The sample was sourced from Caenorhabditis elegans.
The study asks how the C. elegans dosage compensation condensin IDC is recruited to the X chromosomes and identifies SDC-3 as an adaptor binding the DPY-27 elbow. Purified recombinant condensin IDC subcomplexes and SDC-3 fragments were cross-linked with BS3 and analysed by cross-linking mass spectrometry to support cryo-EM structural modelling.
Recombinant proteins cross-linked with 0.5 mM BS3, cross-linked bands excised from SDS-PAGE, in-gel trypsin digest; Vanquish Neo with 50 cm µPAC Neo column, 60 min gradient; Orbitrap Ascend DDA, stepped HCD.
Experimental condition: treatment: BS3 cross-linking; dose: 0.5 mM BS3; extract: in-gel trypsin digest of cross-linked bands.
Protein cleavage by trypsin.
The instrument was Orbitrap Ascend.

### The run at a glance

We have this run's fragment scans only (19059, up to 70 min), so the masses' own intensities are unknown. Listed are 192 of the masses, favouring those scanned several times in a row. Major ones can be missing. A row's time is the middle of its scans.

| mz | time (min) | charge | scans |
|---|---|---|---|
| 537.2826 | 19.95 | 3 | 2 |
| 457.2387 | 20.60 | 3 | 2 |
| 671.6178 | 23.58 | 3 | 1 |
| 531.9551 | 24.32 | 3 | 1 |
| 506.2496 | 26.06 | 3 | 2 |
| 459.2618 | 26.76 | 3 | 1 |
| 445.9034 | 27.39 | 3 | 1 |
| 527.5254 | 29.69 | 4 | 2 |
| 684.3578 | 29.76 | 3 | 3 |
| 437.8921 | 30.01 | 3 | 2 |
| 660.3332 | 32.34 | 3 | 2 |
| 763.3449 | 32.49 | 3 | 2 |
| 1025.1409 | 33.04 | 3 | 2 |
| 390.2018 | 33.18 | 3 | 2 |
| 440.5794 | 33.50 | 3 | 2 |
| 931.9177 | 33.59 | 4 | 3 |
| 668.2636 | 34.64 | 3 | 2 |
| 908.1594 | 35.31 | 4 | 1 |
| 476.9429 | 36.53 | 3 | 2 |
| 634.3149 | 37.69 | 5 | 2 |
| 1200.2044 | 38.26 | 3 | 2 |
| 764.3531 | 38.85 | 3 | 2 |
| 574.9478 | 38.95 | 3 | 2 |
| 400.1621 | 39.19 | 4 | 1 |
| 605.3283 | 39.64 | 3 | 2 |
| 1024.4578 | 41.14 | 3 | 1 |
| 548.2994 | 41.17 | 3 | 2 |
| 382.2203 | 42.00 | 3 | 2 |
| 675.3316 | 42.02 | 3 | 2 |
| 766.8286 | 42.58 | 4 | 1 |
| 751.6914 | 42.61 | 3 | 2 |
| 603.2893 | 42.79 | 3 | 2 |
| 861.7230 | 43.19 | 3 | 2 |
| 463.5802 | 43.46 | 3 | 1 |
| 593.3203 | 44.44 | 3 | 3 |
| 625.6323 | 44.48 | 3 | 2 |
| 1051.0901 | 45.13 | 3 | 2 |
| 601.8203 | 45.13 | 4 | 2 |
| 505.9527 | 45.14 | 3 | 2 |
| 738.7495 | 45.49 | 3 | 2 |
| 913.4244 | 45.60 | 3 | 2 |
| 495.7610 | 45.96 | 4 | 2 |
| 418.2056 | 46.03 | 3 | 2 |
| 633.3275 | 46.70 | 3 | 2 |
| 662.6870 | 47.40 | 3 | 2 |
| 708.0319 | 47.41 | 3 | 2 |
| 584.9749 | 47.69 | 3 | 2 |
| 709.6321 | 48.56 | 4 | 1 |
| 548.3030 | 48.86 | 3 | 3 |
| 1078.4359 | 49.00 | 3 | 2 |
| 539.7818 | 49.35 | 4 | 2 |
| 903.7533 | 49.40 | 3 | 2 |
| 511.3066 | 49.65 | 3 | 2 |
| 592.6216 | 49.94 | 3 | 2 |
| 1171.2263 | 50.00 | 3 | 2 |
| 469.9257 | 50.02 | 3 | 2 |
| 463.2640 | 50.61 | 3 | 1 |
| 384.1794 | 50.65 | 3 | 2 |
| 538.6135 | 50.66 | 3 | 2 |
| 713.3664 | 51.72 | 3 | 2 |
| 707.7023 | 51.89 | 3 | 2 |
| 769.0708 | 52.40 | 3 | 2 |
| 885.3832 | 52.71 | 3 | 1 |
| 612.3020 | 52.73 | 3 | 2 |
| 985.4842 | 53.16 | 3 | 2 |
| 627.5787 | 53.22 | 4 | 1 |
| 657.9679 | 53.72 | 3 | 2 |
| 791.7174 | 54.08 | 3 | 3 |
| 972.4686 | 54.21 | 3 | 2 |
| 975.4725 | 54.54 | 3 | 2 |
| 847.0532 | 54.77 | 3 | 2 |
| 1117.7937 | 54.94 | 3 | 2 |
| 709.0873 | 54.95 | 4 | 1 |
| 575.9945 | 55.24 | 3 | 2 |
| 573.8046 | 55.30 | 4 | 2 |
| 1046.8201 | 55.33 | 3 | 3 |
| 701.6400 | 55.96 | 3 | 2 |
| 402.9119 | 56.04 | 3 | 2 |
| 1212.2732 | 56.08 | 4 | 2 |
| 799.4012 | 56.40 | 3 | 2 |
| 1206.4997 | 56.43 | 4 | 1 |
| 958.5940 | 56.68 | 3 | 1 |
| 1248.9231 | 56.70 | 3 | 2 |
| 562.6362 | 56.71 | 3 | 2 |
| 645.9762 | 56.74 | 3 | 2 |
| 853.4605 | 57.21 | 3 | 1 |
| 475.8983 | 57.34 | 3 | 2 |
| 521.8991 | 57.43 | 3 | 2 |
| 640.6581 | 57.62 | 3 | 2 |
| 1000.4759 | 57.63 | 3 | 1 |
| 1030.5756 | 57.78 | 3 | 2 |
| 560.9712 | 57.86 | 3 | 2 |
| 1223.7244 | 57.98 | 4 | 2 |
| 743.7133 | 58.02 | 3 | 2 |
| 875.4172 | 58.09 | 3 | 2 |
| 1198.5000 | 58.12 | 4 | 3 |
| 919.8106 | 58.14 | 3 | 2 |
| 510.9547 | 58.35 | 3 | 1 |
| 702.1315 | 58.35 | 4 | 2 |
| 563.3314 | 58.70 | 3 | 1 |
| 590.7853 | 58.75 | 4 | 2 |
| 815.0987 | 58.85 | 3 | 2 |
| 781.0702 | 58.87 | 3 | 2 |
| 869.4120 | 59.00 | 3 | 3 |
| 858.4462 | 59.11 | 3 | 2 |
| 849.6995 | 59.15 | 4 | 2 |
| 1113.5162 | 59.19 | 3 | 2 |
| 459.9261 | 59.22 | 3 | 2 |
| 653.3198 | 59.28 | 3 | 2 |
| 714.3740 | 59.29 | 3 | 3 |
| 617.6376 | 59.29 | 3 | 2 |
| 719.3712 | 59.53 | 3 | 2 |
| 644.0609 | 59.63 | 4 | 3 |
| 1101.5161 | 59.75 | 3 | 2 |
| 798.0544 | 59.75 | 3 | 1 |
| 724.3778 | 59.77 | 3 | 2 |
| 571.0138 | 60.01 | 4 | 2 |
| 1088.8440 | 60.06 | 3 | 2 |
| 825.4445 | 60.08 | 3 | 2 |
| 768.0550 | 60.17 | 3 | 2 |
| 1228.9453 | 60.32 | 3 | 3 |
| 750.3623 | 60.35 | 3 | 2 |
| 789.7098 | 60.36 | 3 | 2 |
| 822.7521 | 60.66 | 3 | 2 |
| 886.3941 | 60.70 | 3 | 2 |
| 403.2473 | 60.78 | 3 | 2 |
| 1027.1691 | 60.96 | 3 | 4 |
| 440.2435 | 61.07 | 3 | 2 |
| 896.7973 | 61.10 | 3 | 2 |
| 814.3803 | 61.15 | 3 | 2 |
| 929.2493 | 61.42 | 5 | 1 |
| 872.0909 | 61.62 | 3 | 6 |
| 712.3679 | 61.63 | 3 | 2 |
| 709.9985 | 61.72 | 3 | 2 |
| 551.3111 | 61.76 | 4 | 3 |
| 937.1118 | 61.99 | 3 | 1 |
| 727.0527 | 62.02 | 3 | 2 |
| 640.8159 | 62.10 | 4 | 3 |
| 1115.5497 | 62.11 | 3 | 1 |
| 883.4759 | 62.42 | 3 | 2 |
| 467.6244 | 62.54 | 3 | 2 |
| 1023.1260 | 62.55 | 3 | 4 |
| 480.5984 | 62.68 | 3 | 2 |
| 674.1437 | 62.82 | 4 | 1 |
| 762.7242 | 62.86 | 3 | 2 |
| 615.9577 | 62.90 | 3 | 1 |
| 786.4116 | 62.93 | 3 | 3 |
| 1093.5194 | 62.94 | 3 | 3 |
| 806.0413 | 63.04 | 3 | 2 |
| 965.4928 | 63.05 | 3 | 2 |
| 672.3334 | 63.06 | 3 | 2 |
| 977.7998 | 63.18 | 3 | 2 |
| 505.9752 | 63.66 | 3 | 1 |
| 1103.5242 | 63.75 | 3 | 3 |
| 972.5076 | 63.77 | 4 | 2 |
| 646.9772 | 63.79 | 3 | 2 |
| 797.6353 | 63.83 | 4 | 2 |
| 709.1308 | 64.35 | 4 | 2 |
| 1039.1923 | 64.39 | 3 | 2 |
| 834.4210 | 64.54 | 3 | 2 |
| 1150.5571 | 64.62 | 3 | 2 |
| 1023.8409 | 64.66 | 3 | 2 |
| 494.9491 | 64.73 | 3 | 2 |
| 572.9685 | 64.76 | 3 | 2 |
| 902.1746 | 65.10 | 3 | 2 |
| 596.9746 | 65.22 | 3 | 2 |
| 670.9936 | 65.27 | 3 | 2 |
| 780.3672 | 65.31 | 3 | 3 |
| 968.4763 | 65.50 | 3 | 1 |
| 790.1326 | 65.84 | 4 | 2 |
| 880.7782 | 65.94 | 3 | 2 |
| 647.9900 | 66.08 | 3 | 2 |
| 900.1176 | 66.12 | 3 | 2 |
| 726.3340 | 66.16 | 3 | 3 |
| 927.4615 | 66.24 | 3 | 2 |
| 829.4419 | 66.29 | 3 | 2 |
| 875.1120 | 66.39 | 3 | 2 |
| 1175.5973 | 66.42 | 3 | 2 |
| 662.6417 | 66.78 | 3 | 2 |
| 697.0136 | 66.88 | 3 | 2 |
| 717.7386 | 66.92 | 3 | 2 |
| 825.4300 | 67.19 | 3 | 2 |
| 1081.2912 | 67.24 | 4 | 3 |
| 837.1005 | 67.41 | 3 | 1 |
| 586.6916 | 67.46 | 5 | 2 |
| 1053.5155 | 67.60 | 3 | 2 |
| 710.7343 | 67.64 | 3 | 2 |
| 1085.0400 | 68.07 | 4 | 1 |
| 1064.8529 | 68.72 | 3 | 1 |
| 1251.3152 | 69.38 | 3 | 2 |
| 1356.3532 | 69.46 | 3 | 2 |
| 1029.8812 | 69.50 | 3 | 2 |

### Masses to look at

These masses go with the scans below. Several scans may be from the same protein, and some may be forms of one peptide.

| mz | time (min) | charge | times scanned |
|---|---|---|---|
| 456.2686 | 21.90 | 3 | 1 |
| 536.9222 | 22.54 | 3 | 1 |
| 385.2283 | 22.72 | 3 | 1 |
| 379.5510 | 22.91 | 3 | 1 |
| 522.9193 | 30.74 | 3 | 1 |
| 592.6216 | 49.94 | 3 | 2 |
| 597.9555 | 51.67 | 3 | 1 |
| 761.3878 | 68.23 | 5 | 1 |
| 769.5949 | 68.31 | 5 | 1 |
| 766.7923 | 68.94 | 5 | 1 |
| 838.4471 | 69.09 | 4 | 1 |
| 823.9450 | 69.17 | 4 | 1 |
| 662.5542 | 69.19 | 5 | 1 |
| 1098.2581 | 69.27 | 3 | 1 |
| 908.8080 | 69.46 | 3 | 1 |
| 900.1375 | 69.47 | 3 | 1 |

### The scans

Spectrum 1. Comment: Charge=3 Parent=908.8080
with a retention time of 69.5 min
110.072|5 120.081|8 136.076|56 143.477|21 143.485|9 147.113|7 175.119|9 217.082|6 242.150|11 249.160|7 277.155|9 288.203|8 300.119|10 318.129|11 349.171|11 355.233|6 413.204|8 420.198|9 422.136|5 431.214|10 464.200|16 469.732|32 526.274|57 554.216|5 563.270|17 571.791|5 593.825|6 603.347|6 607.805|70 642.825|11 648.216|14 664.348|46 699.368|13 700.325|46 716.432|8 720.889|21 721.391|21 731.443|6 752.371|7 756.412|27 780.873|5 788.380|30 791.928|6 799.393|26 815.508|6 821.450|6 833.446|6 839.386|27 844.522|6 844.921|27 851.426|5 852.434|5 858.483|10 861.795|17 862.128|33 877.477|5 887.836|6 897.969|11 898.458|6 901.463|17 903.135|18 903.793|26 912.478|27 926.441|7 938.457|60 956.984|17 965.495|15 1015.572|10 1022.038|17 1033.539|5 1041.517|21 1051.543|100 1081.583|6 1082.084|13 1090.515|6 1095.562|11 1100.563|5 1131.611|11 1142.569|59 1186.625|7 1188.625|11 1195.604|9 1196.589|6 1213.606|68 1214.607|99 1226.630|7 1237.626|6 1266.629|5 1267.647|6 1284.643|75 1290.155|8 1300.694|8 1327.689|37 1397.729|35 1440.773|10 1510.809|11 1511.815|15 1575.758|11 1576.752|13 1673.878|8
Peak identities: no ion series assigned
Shortlist: not identified

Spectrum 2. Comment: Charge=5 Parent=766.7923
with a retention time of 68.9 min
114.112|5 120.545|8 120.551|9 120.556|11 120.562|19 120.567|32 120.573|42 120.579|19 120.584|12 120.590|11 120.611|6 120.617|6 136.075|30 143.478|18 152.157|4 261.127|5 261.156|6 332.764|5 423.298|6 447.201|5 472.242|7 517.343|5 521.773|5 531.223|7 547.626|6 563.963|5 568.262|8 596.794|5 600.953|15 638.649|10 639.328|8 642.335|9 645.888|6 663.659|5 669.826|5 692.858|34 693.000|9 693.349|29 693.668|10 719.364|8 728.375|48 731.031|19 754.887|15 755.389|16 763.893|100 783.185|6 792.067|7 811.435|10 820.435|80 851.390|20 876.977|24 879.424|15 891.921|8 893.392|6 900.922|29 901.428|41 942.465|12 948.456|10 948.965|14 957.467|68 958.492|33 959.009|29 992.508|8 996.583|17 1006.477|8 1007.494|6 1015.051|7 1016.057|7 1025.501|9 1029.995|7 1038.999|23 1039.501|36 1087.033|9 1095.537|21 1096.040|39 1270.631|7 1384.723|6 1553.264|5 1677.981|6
Peak identities: [(261.156, "y_2"), (942.465, "y_8"), (642.335, "y_11^2"), (1384.723, "y_12"), (692.858, "y_12^2"), (728.375, "y_13^2"), (763.893, "y_14^2"), (820.435, "y_15^2"), (876.977, "y_16^2"), (1015.051, "y_18^2"), (568.262, "b_15^3"), (901.428, "b_16^2"), (1039.501, "b_18^2"), (1096.040, "b_19^2"), (731.031, "b_19^3"), (719.364, "y_13-18^2"), (754.887, "y_14-18^2"), (755.389, "y_14-17^2"), (811.435, "y_15-18^2"), (948.965, "b_17-18^2"), (1087.033, "b_19-18^2"), (136.075, "Y immonium")]
Shortlist:
1. AM[Oxidation]NGVTEK[Carbamyl]DRPSVEEVIYLLAATELVHVDSDKNK [15%]
2. [Carbamyl]-AM[Oxidation]NGVTEKDRPSVEEVIYLLAATELVHVDSDKNK [15%]
Source protein: Condensin complex subunit 1 (dpy-28, Q9U2M1), if the peptide is right

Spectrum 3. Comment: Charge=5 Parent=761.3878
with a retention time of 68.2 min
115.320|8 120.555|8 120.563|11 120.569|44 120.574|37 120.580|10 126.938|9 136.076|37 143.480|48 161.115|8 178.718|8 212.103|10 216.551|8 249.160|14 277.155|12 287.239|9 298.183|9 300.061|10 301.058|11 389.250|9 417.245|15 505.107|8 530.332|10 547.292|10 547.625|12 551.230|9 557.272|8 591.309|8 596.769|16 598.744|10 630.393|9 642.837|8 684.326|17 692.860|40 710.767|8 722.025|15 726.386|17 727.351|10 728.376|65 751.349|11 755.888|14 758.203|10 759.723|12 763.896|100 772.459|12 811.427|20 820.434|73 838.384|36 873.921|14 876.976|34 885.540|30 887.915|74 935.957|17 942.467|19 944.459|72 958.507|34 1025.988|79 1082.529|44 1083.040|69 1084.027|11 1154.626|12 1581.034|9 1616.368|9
Peak identities: [(389.250, "y_3"), (591.309, "y_5"), (942.467, "y_8"), (1154.626, "y_10"), (692.860, "y_12^2"), (728.376, "y_13^2"), (763.896, "y_14^2"), (820.434, "y_15^2"), (547.292, "y_15^3"), (876.976, "y_16^2"), (958.507, "y_17^2"), (838.384, "b_15^2"), (887.915, "b_16^2"), (944.459, "b_17^2"), (1025.988, "b_18^2"), (684.326, "b_18^3"), (1082.529, "b_19^2"), (722.025, "b_19^3"), (759.723, "b_20^3"), (811.427, "y_15-18^2"), (935.957, "b_17-17^2"), (249.160, "IY-28 internal"), (277.155, "IY internal"), (136.076, "Y immonium"), (547.625, "y_15^3+i"), (1083.040, "b_19^2+i")]
Shortlist:
1. AM[Dioxidation]NGVTEKDRPSVEEVIYLLAATELVHVDSDKNK [30%]
Source protein: Condensin complex subunit 1 (dpy-28, Q9U2M1), if the peptide is right

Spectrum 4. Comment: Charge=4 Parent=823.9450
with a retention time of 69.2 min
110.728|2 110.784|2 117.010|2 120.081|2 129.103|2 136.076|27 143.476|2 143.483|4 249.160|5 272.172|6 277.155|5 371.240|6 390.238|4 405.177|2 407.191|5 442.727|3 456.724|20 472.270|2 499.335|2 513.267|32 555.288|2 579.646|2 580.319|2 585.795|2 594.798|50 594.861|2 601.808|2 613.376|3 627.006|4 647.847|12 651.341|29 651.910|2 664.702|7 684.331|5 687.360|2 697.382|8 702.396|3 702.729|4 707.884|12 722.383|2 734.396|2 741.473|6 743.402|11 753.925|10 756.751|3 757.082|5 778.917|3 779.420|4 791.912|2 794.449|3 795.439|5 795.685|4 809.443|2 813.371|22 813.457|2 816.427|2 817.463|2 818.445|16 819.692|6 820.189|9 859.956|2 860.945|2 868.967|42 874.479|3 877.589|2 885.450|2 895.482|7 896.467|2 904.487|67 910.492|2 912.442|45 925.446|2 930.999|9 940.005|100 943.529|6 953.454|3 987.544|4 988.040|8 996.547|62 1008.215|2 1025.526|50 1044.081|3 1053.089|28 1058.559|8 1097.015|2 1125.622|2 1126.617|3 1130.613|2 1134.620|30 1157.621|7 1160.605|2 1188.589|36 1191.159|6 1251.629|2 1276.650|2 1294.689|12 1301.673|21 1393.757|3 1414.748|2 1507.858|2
Peak identities: [(272.172, "y_2"), (371.240, "y_3"), (499.335, "y_4"), (613.376, "y_5"), (741.473, "y_6"), (943.529, "y_8"), (472.270, "y_8^2"), (1058.559, "y_9"), (1157.621, "y_10"), (1294.689, "y_11"), (647.847, "y_11^2"), (1393.757, "y_12"), (697.382, "y_12^2"), (753.925, "y_13^2"), (818.445, "y_14^2"), (868.967, "y_15^2"), (579.646, "y_15^3"), (904.487, "y_16^2"), (940.005, "y_17^2"), (627.006, "y_17^3"), (996.547, "y_18^2"), (664.702, "y_18^3"), (1053.089, "y_19^2"), (702.396, "y_19^3"), (1134.620, "y_20^2"), (756.751, "y_20^3"), (1191.159, "y_21^2"), (794.449, "y_21^3"), (555.288, "b_5"), (684.331, "b_6"), (813.371, "b_7"), (407.191, "b_7^2"), (912.442, "b_8"), (456.724, "b_8^2"), (1025.526, "b_9"), (513.267, "b_9^2"), (1188.589, "b_10"), (594.798, "b_10^2"), (1301.673, "b_11"), (651.341, "b_11^2"), (1414.748, "b_12"), (707.884, "b_12^2"), (743.402, "b_13^2"), (778.917, "b_14^2"), (1276.650, "b_23^2"), (809.443, "y_14-18^2"), (859.956, "y_15-18^2"), (895.482, "y_16-18^2"), (930.999, "y_17-18^2"), (987.544, "y_18-18^2"), (988.040, "y_18-17^2"), (1044.081, "y_19-18^2"), (1125.622, "y_20-18^2"), (585.795, "b_10-18^2"), (734.396, "b_13-18^2"), (885.450, "b_16-17^2"), (819.692, "prec-17^4"), (249.160, "IY-28 internal"), (277.155, "IY internal"), (390.238, "IYL internal"), (136.076, "Y immonium"), (702.729, "y_19^3+i"), (757.082, "y_20^3+i"), (779.420, "b_14^2+i")]
Shortlist:
1. DRPSVEEVIYLLAATELVHVDSDKNKVPR [99%]
Source protein: Condensin complex subunit 1 (dpy-28, Q9U2M1)

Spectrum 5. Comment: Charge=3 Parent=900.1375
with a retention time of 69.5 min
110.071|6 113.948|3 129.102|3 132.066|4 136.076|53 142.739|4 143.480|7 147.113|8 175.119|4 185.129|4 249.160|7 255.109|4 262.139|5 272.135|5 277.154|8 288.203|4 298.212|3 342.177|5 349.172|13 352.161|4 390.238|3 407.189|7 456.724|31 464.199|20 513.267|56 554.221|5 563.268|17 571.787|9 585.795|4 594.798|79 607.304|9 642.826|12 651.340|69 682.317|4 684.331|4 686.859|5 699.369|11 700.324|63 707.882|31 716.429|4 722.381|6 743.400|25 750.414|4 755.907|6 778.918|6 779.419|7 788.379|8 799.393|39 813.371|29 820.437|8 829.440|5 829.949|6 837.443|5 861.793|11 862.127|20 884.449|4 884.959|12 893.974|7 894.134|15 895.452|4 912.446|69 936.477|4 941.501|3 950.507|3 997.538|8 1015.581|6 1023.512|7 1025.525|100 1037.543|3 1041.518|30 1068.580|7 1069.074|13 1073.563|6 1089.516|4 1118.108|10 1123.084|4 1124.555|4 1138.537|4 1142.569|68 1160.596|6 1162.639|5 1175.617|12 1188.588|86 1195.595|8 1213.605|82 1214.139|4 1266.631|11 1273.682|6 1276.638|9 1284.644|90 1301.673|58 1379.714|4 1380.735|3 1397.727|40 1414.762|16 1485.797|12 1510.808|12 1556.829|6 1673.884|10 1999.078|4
Compared with scan 4, this peptide measures about 594.36 Da lighter. Recurring here: scan 4's b_10^2, b_11, b_11^2, b_12, b_12^2, b_13^2, b_14^2 and b_23^2. Moved by the same mass: that scan's y_6 to 147.113 (y_1 here), y_8 to 349.172 (y_3 here), y_9 to 464.199 (y_4 here), y_10 to 563.268 (y_5 here), y_11 to 700.324 (y_6 here).
Peak identities: [(147.113, "y_1"), (262.139, "y_2"), (349.172, "y_3"), (464.199, "y_4"), (563.268, "y_5"), (700.324, "y_6"), (799.393, "y_7"), (1041.518, "y_9"), (1142.569, "y_10"), (571.787, "y_10^2"), (1213.605, "y_11"), (607.304, "y_11^2"), (1284.644, "y_12"), (642.826, "y_12^2"), (1397.727, "y_13"), (699.369, "y_13^2"), (1510.808, "y_14"), (755.907, "y_14^2"), (1673.884, "y_15"), (837.443, "y_15^2"), (1214.139, "y_22^2"), (861.793, "y_23^3"), (272.135, "b_2"), (684.331, "b_6"), (813.371, "b_7"), (407.189, "b_7^2"), (912.446, "b_8"), (456.724, "b_8^2"), (1025.525, "b_9"), (513.267, "b_9^2"), (1188.588, "b_10"), (594.798, "b_10^2"), (1301.673, "b_11"), (651.340, "b_11^2"), (1414.762, "b_12"), (707.882, "b_12^2"), (1485.797, "b_13"), (743.400, "b_13^2"), (1556.829, "b_14"), (778.918, "b_14^2"), (829.440, "b_15^2"), (893.974, "b_16^2"), (950.507, "b_17^2"), (1999.078, "b_18"), (1068.580, "b_19^2"), (1118.108, "b_20^2"), (1175.617, "b_21^2"), (1276.638, "b_23^2"), (129.102, "y_1-18"), (682.317, "y_6-18"), (895.452, "y_8-17"), (1023.512, "y_9-18"), (1124.555, "y_10-18"), (1195.595, "y_11-18"), (1266.631, "y_12-18"), (1379.714, "y_13-18"), (255.109, "b_2-17"), (352.161, "b_3-17"), (585.795, "b_10-18^2"), (820.437, "b_15-18^2"), (884.959, "b_16-18^2"), (941.501, "b_17-18^2"), (884.449, "a_8"), (1160.596, "a_10"), (1273.682, "a_11"), (894.134, "prec-18^3"), (185.129, "LA internal"), (249.160, "IY-28 internal"), (277.154, "IY internal"), (298.212, "LLA internal"), (390.238, "IYL internal"), (110.071, "H immonium"), (136.076, "Y immonium"), (779.419, "b_14^2+i"), (829.949, "b_15^2+i"), (862.127, "y_23^3+i"), (1069.074, "b_19^2+i")]
Shortlist:
1. DRPSVEEVIYLLAATELVHVDSDK [99%]
Source protein: Condensin complex subunit 1 (dpy-28, Q9U2M1)

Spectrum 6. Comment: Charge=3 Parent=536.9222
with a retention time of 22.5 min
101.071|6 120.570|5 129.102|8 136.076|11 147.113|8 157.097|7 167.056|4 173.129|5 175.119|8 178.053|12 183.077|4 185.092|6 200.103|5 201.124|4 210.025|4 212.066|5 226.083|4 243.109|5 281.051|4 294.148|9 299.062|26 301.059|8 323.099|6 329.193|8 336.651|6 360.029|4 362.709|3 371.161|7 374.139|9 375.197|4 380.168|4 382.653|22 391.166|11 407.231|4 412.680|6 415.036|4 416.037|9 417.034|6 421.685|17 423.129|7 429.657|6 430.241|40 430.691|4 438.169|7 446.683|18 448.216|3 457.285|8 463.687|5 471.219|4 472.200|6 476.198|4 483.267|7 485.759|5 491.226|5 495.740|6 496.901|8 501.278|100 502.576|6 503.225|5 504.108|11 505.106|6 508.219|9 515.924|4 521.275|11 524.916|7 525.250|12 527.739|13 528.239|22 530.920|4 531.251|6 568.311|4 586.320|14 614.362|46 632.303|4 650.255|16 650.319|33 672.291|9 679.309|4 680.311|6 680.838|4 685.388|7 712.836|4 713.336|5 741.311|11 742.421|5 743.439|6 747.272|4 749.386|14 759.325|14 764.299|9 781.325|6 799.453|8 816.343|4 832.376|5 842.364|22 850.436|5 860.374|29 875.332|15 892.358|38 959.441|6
Peak identities: [(147.113, "y_1"), (294.148, "y_2"), (407.231, "y_3"), (521.275, "y_4"), (650.319, "y_5"), (749.386, "y_6"), (375.197, "y_6^2"), (850.436, "y_7"), (712.836, "y_12^2"), (185.092, "b_2"), (672.291, "b_6"), (336.651, "b_6^2"), (759.325, "b_7"), (380.168, "b_7^2"), (860.374, "b_8"), (430.691, "b_8^2"), (959.441, "b_9"), (129.102, "y_1-18"), (586.320, "y_5-64"), (632.303, "y_5-18"), (685.388, "y_6-64"), (680.838, "y_12-64^2"), (741.311, "b_7-18"), (371.161, "b_7-18^2"), (842.364, "b_8-18"), (421.685, "b_8-18^2"), (471.219, "b_9-18^2"), (157.097, "a_2"), (832.376, "a_8"), (530.920, "prec-18^3"), (531.251, "prec-17^3"), (713.336, "y_12^2+i")]
Shortlist:
1. [Delta:H(2)C(2)]-ASERDSSTVENLM[Oxidation]K [80%]
Source protein: Condensin complex subunit 1 (dpy-28, Q9U2M1), if the peptide is right

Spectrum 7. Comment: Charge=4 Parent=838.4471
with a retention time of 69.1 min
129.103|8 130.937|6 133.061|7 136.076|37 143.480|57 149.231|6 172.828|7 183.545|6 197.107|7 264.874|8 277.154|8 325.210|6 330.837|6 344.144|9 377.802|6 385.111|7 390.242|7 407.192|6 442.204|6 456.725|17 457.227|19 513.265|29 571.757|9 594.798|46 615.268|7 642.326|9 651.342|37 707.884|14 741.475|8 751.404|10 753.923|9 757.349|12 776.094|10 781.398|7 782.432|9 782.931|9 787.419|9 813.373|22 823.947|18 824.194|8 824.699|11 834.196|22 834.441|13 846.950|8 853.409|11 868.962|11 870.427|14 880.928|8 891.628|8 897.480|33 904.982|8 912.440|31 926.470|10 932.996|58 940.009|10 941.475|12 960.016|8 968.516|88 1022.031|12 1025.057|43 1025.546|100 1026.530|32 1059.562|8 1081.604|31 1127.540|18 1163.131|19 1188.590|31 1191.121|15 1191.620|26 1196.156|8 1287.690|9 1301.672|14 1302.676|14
Peak identities: no ion series assigned
Shortlist: none found

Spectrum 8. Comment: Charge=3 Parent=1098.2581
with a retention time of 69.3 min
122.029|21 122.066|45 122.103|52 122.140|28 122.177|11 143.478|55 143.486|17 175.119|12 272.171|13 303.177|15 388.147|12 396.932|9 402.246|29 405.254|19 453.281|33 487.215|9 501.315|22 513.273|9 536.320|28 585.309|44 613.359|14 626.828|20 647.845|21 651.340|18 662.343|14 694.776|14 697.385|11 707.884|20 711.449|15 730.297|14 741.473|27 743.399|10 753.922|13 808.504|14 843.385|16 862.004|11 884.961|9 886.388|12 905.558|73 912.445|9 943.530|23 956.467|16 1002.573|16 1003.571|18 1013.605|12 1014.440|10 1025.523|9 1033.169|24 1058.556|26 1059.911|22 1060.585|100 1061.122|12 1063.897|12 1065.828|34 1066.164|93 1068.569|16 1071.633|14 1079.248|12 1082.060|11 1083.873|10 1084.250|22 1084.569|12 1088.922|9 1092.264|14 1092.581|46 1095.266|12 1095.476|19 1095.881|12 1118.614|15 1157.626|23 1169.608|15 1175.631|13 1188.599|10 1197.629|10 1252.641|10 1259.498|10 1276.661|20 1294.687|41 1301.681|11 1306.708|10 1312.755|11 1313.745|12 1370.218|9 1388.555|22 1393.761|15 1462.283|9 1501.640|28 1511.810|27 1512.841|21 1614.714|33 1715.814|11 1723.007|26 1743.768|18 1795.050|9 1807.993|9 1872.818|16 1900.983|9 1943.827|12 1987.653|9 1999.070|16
The same neutral mass as scan 4, at another charge and at about the same time. The peaks in common include scan 4's y_8, y_9, y_10, y_11, y_11^2, y_12, y_12^2 and y_13^2.
Peak identities: [(175.119, "y_1"), (272.171, "y_2"), (741.473, "y_6"), (943.530, "y_8"), (1058.556, "y_9"), (1157.626, "y_10"), (1294.687, "y_11"), (647.845, "y_11^2"), (1393.761, "y_12"), (697.385, "y_12^2"), (753.922, "y_13^2"), (1807.993, "y_16"), (1059.911, "y_28^3"), (912.445, "b_8"), (1025.523, "b_9"), (513.273, "b_9^2"), (1188.599, "b_10"), (1301.681, "b_11"), (651.340, "b_11^2"), (707.884, "b_12^2"), (743.399, "b_13^2"), (1999.070, "b_18"), (1068.569, "b_19^2"), (1175.631, "b_21^2"), (1276.661, "b_23^2"), (884.961, "b_16-18^2"), (1092.264, "prec-18^3"), (1092.581, "prec-17^3")]
Shortlist:
1. DRPSVEEVIYLLAATELVHVDSDKNKVPR [99%]
Source protein: Condensin complex subunit 1 (dpy-28, Q9U2M1)

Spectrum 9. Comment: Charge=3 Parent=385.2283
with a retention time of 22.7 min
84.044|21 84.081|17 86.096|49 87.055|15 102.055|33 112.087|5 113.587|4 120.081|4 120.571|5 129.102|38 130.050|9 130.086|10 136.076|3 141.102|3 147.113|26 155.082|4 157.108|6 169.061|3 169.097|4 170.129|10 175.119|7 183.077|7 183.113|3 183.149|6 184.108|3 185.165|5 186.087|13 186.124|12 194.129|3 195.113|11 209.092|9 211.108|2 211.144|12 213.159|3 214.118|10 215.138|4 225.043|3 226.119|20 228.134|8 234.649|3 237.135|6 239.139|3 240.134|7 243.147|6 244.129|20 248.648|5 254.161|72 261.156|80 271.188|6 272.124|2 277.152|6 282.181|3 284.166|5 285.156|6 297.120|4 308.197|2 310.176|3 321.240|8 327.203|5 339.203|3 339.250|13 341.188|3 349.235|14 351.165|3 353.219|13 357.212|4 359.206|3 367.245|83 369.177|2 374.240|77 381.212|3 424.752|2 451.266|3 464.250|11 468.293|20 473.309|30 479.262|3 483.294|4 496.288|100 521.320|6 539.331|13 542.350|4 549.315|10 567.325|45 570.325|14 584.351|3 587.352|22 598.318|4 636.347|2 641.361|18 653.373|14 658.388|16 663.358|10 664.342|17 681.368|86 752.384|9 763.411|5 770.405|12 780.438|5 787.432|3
Peak identities: [(147.113, "y_1"), (261.156, "y_2"), (374.240, "y_3"), (473.309, "y_4"), (587.352, "y_5"), (658.388, "y_6"), (787.432, "y_7"), (254.161, "b_2"), (367.245, "b_3"), (496.288, "b_4"), (248.648, "b_4^2"), (567.325, "b_5"), (284.166, "b_5^2"), (681.368, "b_6"), (341.188, "b_6^2"), (780.438, "b_7"), (129.102, "y_1-18"), (130.086, "y_1-17"), (243.147, "y_2-18"), (244.129, "y_2-17"), (357.212, "y_3-17"), (570.325, "y_5-17"), (641.361, "y_6-17"), (770.405, "y_7-17"), (237.135, "b_2-17"), (349.235, "b_3-18"), (175.119, "b_3-18^2"), (479.262, "b_4-17"), (240.134, "b_4-17^2"), (549.315, "b_5-18"), (663.358, "b_6-18"), (664.342, "b_6-17"), (763.411, "b_7-17"), (339.250, "a_3"), (468.293, "a_4"), (539.331, "a_5"), (653.373, "a_6"), (183.149, "PI-28 internal"), (185.165, "VI-28 internal"), (186.087, "AN internal"), (186.124, "NV-28 internal"), (211.144, "PI internal"), (213.159, "VI internal"), (214.118, "NV internal"), (228.134, "IN internal"), (285.156, "ANV internal"), (327.203, "NVI internal"), (84.044, "E-18 immonium"), (84.081, "K-17 immonium"), (86.096, "L/I immonium"), (87.055, "N immonium"), (102.055, "E immonium"), (112.087, "R-17 immonium")]
Shortlist:
1. RPIEANVINK [99%]
Source protein: Condensin complex subunit 1 (dpy-28, Q9U2M1)

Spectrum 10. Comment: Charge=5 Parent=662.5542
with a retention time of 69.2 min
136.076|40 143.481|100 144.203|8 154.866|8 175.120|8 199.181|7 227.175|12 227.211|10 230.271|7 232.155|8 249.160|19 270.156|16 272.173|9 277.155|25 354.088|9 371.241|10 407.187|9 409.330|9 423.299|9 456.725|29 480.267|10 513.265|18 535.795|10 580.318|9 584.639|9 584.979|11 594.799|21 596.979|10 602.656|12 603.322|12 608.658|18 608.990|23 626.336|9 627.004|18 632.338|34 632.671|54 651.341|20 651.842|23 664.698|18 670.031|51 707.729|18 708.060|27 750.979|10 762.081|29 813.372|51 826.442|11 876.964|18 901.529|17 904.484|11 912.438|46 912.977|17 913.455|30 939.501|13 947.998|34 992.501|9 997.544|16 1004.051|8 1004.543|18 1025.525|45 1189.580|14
Peak identities: no ion series assigned
Shortlist: unidentified

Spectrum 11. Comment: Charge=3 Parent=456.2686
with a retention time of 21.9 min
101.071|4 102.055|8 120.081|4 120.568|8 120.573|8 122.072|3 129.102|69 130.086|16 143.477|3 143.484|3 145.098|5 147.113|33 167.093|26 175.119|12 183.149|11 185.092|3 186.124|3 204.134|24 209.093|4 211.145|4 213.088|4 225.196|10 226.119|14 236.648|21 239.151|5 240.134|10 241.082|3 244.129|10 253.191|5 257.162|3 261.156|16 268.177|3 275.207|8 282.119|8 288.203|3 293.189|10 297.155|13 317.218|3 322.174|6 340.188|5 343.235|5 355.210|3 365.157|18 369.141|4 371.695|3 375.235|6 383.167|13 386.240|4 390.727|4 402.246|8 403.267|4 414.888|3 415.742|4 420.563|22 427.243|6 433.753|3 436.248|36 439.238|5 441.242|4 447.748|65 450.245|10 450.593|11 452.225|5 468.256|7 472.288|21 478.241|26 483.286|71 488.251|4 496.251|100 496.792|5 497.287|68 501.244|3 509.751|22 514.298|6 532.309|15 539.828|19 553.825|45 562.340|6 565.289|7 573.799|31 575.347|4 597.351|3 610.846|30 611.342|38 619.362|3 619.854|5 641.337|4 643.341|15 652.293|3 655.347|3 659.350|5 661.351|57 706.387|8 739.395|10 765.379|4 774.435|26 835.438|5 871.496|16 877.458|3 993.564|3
Peak identities: [(147.113, "y_1"), (261.156, "y_2"), (355.210, "b_5^2"), (390.727, "b_6^2"), (447.748, "b_7^2"), (993.564, "b_8"), (497.287, "b_8^2"), (553.825, "b_9^2"), (610.846, "b_10^2"), (129.102, "y_1-18"), (130.086, "y_1-17"), (244.129, "y_2-17"), (877.458, "b_7-17"), (439.238, "b_7-17^2"), (450.593, "prec-17^3")]
Shortlist:
1. RRPIE[Carbamidomethyl]ANVINK [40%]
2. [Carbamidomethyl]-RRPIEANVINK [15%]
Source protein: Condensin complex subunit 1 (dpy-28, Q9U2M1), if the peptide is right

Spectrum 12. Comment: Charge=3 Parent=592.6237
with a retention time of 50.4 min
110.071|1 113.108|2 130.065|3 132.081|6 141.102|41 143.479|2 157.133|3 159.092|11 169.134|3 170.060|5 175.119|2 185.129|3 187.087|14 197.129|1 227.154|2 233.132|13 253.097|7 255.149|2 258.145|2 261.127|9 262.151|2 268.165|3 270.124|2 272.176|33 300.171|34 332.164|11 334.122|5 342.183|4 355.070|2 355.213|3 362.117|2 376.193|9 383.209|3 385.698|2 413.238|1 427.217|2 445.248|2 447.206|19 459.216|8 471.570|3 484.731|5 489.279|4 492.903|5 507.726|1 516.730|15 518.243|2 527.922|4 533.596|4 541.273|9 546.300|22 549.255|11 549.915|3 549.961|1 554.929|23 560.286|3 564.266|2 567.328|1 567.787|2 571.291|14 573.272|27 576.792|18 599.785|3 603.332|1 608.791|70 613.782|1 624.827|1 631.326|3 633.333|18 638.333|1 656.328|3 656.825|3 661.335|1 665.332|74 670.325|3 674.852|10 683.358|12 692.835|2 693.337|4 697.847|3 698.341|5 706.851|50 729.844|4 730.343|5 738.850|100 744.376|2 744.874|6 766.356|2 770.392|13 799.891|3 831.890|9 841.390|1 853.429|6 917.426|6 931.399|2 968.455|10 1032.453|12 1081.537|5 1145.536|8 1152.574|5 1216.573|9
Peak identities: [(175.119, "y_1"), (262.151, "y_2"), (376.193, "y_3"), (489.279, "y_4"), (546.300, "y_5"), (683.358, "y_6"), (342.183, "y_6^2"), (770.392, "y_7"), (385.698, "y_7^2"), (917.426, "y_8"), (459.216, "y_8^2"), (1032.453, "y_9"), (516.730, "y_9^2"), (1145.536, "y_10"), (573.272, "y_10^2"), (1216.573, "y_11"), (608.791, "y_11^2"), (665.332, "y_12^2"), (738.850, "y_13^2"), (492.903, "y_13^3"), (831.890, "y_14^2"), (554.929, "y_14^3"), (300.171, "b_2"), (447.206, "b_3"), (560.286, "b_4"), (631.326, "b_5"), (853.429, "y_8-64"), (427.217, "y_8-64^2"), (968.455, "y_9-64"), (484.731, "y_9-64^2"), (507.726, "y_9-18^2"), (1081.537, "y_10-64"), (541.273, "y_10-64^2"), (564.266, "y_10-18^2"), (1152.574, "y_11-64"), (576.792, "y_11-64^2"), (599.785, "y_11-18^2"), (633.333, "y_12-64^2"), (656.328, "y_12-18^2"), (656.825, "y_12-17^2"), (706.851, "y_13-64^2"), (729.844, "y_13-18^2"), (730.343, "y_13-17^2"), (799.891, "y_14-64^2"), (383.209, "b_3-64"), (567.328, "b_5-64"), (272.176, "a_2"), (603.332, "a_5"), (571.291, "prec-64^3"), (157.133, "IA-28 internal"), (185.129, "IA internal"), (233.132, "M[Oxidation]I-28 internal"), (261.127, "M[Oxidation]I internal"), (332.164, "M[Oxidation]IA internal"), (334.122, "WM[Oxidation] internal"), (413.238, "IALD internal"), (445.248, "M[Oxidation]IAL internal"), (518.243, "WM[Oxidation]IA internal"), (110.071, "H immonium"), (159.092, "W immonium")]
Shortlist:
1. LWM[Oxidation]IALDM[Oxidation]SHGINSR [99%]
Source protein: Condensin complex subunit 1 (dpy-28, Q9U2M1)

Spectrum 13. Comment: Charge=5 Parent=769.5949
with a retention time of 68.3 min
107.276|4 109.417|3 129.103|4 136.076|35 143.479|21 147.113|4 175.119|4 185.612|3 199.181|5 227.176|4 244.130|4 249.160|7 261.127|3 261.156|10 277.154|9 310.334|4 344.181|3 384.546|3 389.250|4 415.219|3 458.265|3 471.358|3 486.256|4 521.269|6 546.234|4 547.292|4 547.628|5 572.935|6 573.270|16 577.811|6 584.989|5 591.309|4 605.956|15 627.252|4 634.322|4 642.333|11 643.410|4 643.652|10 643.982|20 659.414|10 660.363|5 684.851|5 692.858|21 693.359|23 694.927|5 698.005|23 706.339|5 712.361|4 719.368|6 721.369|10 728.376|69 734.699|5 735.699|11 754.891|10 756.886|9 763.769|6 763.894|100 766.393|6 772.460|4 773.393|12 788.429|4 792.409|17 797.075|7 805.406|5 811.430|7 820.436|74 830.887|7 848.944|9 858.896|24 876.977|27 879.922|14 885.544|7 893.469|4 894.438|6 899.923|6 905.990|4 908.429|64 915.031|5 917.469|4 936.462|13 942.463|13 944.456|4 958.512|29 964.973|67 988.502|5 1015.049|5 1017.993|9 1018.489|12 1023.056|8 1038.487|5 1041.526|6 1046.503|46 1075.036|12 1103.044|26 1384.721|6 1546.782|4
Peak identities: [(147.113, "y_1"), (261.156, "y_2"), (389.250, "y_3"), (591.309, "y_5"), (706.339, "y_6"), (805.406, "y_7"), (942.463, "y_8"), (1041.526, "y_9"), (521.269, "y_9^2"), (577.811, "y_10^2"), (642.333, "y_11^2"), (692.858, "y_12^2"), (728.376, "y_13^2"), (763.894, "y_14^2"), (820.436, "y_15^2"), (547.292, "y_15^3"), (876.977, "y_16^2"), (584.989, "y_16^3"), (958.512, "y_17^2"), (1015.049, "y_18^2"), (546.234, "b_5"), (858.896, "b_15^2"), (572.935, "b_15^3"), (908.429, "b_16^2"), (605.956, "b_16^3"), (964.973, "b_17^2"), (643.652, "b_17^3"), (1046.503, "b_18^2"), (698.005, "b_18^3"), (1103.044, "b_19^2"), (735.699, "b_19^3"), (773.393, "b_20^3"), (797.075, "b_21^3"), (129.103, "y_1-18"), (244.130, "y_2-17"), (719.368, "y_13-18^2"), (754.891, "y_14-18^2"), (811.430, "y_15-18^2"), (899.923, "b_16-17^2"), (199.181, "LL-28 internal"), (227.176, "LL internal"), (249.160, "IY-28 internal"), (277.154, "IY internal"), (344.181, "TEL internal"), (415.219, "ATEL internal"), (136.076, "Y immonium"), (547.628, "y_15^3+i"), (643.982, "b_17^3+i"), (693.359, "y_12^2+i")]
Shortlist:
1. [Carbamidomethyl]-AM[Oxidation]NGVTEKDRPSVEEVIYLLAATELVHVDSDKNK [55%]
Source protein: Condensin complex subunit 1 (dpy-28, Q9U2M1), if the peptide is right

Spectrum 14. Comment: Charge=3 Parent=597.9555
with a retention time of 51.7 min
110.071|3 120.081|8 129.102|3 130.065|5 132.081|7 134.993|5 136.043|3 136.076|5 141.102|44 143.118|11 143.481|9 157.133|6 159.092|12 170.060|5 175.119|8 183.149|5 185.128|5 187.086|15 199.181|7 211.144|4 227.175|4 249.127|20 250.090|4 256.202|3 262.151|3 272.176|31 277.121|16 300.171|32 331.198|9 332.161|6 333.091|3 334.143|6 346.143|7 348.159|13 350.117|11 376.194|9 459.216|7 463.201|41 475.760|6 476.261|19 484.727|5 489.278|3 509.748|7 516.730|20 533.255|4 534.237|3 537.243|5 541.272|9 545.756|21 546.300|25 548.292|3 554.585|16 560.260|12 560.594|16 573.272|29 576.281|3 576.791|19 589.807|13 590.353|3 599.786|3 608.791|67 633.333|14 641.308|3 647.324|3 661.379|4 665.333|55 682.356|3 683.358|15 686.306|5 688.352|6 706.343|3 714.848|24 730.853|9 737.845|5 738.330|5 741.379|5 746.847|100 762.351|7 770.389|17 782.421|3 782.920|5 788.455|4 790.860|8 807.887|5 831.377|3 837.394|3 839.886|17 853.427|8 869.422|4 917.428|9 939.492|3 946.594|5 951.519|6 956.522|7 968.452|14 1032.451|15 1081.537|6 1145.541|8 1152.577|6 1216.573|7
Relative to scan 12, this peptide measures about 16.00 Da heavier. The peaks in common include that scan's y_8^2, y_9, y_9^2, y_10, y_10^2, y_11, y_11^2 and y_12^2. Moved by the same mass, divided by the ion's charge: scan 12's b_3 to 463.201, b_4 to 576.281, b_5 to 647.324, y_13^2 to 746.847, y_14^2 to 839.886.
Peak identities: [(175.119, "y_1"), (262.151, "y_2"), (376.194, "y_3"), (489.278, "y_4"), (546.300, "y_5"), (683.358, "y_6"), (770.389, "y_7"), (917.428, "y_8"), (459.216, "y_8^2"), (1032.451, "y_9"), (516.730, "y_9^2"), (1145.541, "y_10"), (573.272, "y_10^2"), (1216.573, "y_11"), (608.791, "y_11^2"), (665.333, "y_12^2"), (746.847, "y_13^2"), (839.886, "y_14^2"), (560.260, "y_14^3"), (300.171, "b_2"), (463.201, "b_3"), (576.281, "b_4"), (647.324, "b_5"), (853.427, "y_8-64"), (968.452, "y_9-64"), (1081.537, "y_10-64"), (541.272, "y_10-64^2"), (1152.577, "y_11-64"), (576.791, "y_11-64^2"), (599.786, "y_11-18^2"), (633.333, "y_12-64^2"), (714.848, "y_13-64^2"), (737.845, "y_13-18^2"), (738.330, "y_13-17^2"), (807.887, "y_14-64^2"), (831.377, "y_14-17^2"), (272.176, "a_2"), (548.292, "a_4"), (157.133, "IA-28 internal"), (185.128, "IA internal"), (249.127, "M[Dioxidation]I-28 internal"), (277.121, "M[Dioxidation]I internal"), (348.159, "M[Dioxidation]IA internal"), (350.117, "WM[Dioxidation] internal"), (534.237, "WM[Dioxidation]IA internal"), (110.071, "H immonium"), (159.092, "W immonium"), (560.594, "y_14^3+i")]
Shortlist:
1. LWM[Dioxidation]IALDM[Oxidation]SHGINSR [80%]
2. LW[Dioxidation]MIALDM[Oxidation]SHGINSR [10%]
Source protein: Condensin complex subunit 1 (dpy-28, Q9U2M1)

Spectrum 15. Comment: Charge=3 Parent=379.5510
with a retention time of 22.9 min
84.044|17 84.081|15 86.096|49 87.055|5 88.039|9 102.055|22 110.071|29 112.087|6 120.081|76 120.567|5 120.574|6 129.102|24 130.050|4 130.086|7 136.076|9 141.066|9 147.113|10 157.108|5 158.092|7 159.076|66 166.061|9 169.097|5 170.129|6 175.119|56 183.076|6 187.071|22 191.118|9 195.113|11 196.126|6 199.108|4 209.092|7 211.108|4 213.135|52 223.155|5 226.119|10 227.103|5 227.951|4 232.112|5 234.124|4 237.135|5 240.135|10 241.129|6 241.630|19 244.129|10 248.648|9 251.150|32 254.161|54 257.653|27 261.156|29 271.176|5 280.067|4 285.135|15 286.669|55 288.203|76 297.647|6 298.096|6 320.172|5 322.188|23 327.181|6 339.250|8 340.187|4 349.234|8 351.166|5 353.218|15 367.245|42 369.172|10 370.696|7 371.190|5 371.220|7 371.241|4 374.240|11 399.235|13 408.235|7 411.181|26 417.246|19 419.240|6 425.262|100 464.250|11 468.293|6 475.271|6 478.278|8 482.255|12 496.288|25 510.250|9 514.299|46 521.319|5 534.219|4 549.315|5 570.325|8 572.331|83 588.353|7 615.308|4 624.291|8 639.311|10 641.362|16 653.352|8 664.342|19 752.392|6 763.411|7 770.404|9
Compared with scan 9, this peptide measures about 17.03 Da lighter. Shared peaks include that scan's b_2, b_3, b_4, b_4^2, y_1, y_2 and y_3. Moved by the same mass: scan 9's b_6 to 664.342, b_7 to 763.411, y_5 to 570.325, y_6 to 641.362, y_7 to 770.404.
Peak identities: [(147.113, "y_1"), (261.156, "y_2"), (374.240, "y_3"), (570.325, "y_5"), (641.362, "y_6"), (770.404, "y_7"), (254.161, "b_2"), (367.245, "b_3"), (496.288, "b_4"), (248.648, "b_4^2"), (664.342, "b_6"), (763.411, "b_7"), (129.102, "y_1-18"), (130.086, "y_1-17"), (244.129, "y_2-17"), (752.392, "y_7-18"), (237.135, "b_2-17"), (349.234, "b_3-18"), (175.119, "b_3-18^2"), (478.278, "b_4-18"), (240.135, "b_4-17^2"), (549.315, "b_5-18"), (339.250, "a_3"), (468.293, "a_4"), (340.187, "PIE internal"), (84.044, "E-18 immonium"), (84.081, "K-17 immonium"), (86.096, "L/I immonium"), (87.055, "N immonium"), (102.055, "E immonium"), (112.087, "R-17 immonium")]
Shortlist:
1. RPIEAN[Ammonia-loss]VINK [65%]
2. RPIEANVIN[Ammonia-loss]K [10%]
Source protein: Condensin complex subunit 1 (dpy-28, Q9U2M1), if the peptide is right

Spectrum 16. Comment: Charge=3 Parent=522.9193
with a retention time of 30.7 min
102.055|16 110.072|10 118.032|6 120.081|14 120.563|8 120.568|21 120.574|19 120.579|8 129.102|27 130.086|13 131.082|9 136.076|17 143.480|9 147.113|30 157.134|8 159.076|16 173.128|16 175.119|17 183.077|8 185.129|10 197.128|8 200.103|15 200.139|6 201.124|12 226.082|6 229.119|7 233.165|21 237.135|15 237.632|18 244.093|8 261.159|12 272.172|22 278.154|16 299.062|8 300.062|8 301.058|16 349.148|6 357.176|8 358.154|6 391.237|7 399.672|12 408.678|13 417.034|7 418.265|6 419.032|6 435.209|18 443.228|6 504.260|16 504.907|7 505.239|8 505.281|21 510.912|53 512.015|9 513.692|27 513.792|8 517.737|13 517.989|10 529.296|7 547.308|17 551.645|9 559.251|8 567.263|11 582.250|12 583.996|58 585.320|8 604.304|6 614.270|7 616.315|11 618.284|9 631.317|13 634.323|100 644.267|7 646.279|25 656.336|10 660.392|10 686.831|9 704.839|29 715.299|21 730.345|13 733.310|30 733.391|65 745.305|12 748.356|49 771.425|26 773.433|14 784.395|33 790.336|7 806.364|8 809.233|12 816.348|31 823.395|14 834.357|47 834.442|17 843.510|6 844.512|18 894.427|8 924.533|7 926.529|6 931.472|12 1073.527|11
Peak identities: [(147.113, "y_1"), (278.154, "y_2"), (391.237, "y_3"), (505.281, "y_4"), (634.323, "y_5"), (733.391, "y_6"), (834.442, "y_7"), (704.839, "y_12^2"), (748.356, "y_13^2"), (159.076, "b_2"), (559.251, "b_5"), (646.279, "b_6"), (733.310, "b_7"), (834.357, "b_8"), (129.102, "y_1-18"), (130.086, "y_1-17"), (616.315, "y_5-18"), (631.317, "y_11-18^2"), (715.299, "b_7-18"), (358.154, "b_7-18^2"), (816.348, "b_8-18"), (408.678, "b_8-18^2"), (131.082, "a_2"), (618.284, "a_6"), (806.364, "a_8"), (357.176, "ENL internal"), (102.055, "E immonium")]
Shortlist:
1. ASERDSSTVENLMK [99%]
Source protein: Condensin complex subunit 1 (dpy-28, Q9U2M1)

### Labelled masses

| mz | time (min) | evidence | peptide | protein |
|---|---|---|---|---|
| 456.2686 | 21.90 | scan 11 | RRPIE[Carbamidomethyl]ANVINK (only a guess) | dpy-28, if the peptide is right |
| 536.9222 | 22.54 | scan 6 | [Delta:H(2)C(2)]-ASERDSSTVENLM[Oxidation]K (uncertain) | dpy-28, if the peptide is right |
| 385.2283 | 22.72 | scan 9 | RPIEANVINK | dpy-28 |
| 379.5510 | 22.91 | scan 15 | RPIEAN[Ammonia-loss]VINK (uncertain) | dpy-28, if the peptide is right |
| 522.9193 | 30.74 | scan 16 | ASERDSSTVENLMK | dpy-28 |
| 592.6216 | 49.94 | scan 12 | LWM[Oxidation]IALDM[Oxidation]SHGINSR | dpy-28 |
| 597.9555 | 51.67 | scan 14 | LWM[Dioxidation]IALDM[Oxidation]SHGINSR (site uncertain) | dpy-28 |
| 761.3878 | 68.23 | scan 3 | AM[Dioxidation]NGVTEKDRPSVEEVIYLLAATELVHVDSDKNK (only a guess) | dpy-28, if the peptide is right |
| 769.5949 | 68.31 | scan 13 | [Carbamidomethyl]-AM[Oxidation]NGVTEKDRPSVEEVIYLLAATELVHVDSDKNK (uncertain) | dpy-28, if the peptide is right |
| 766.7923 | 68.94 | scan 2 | AM[Oxidation]NGVTEK[Carbamyl]DRPSVEEVIYLLAATELVHVDSDKNK (only a guess) | dpy-28, if the peptide is right |
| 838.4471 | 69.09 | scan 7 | unassigned | - |
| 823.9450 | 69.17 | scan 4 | DRPSVEEVIYLLAATELVHVDSDKNKVPR | dpy-28 |
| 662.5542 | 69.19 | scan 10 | unassigned | - |
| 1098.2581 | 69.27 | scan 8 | DRPSVEEVIYLLAATELVHVDSDKNKVPR | dpy-28 |
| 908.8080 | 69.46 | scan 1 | unassigned | - |
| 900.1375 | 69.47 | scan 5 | DRPSVEEVIYLLAATELVHVDSDK | dpy-28 |

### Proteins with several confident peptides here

- Scans 4, 5, 8, 9, 12, 14 and 16: 5 peptides of Condensin complex subunit 1 (dpy-28, Q9U2M1). These scans cover residues 774-787, 796-824 and 827-851 of its 1499 residues. Scans 2, 3, 6, 11, 13 and 15 may belong here too.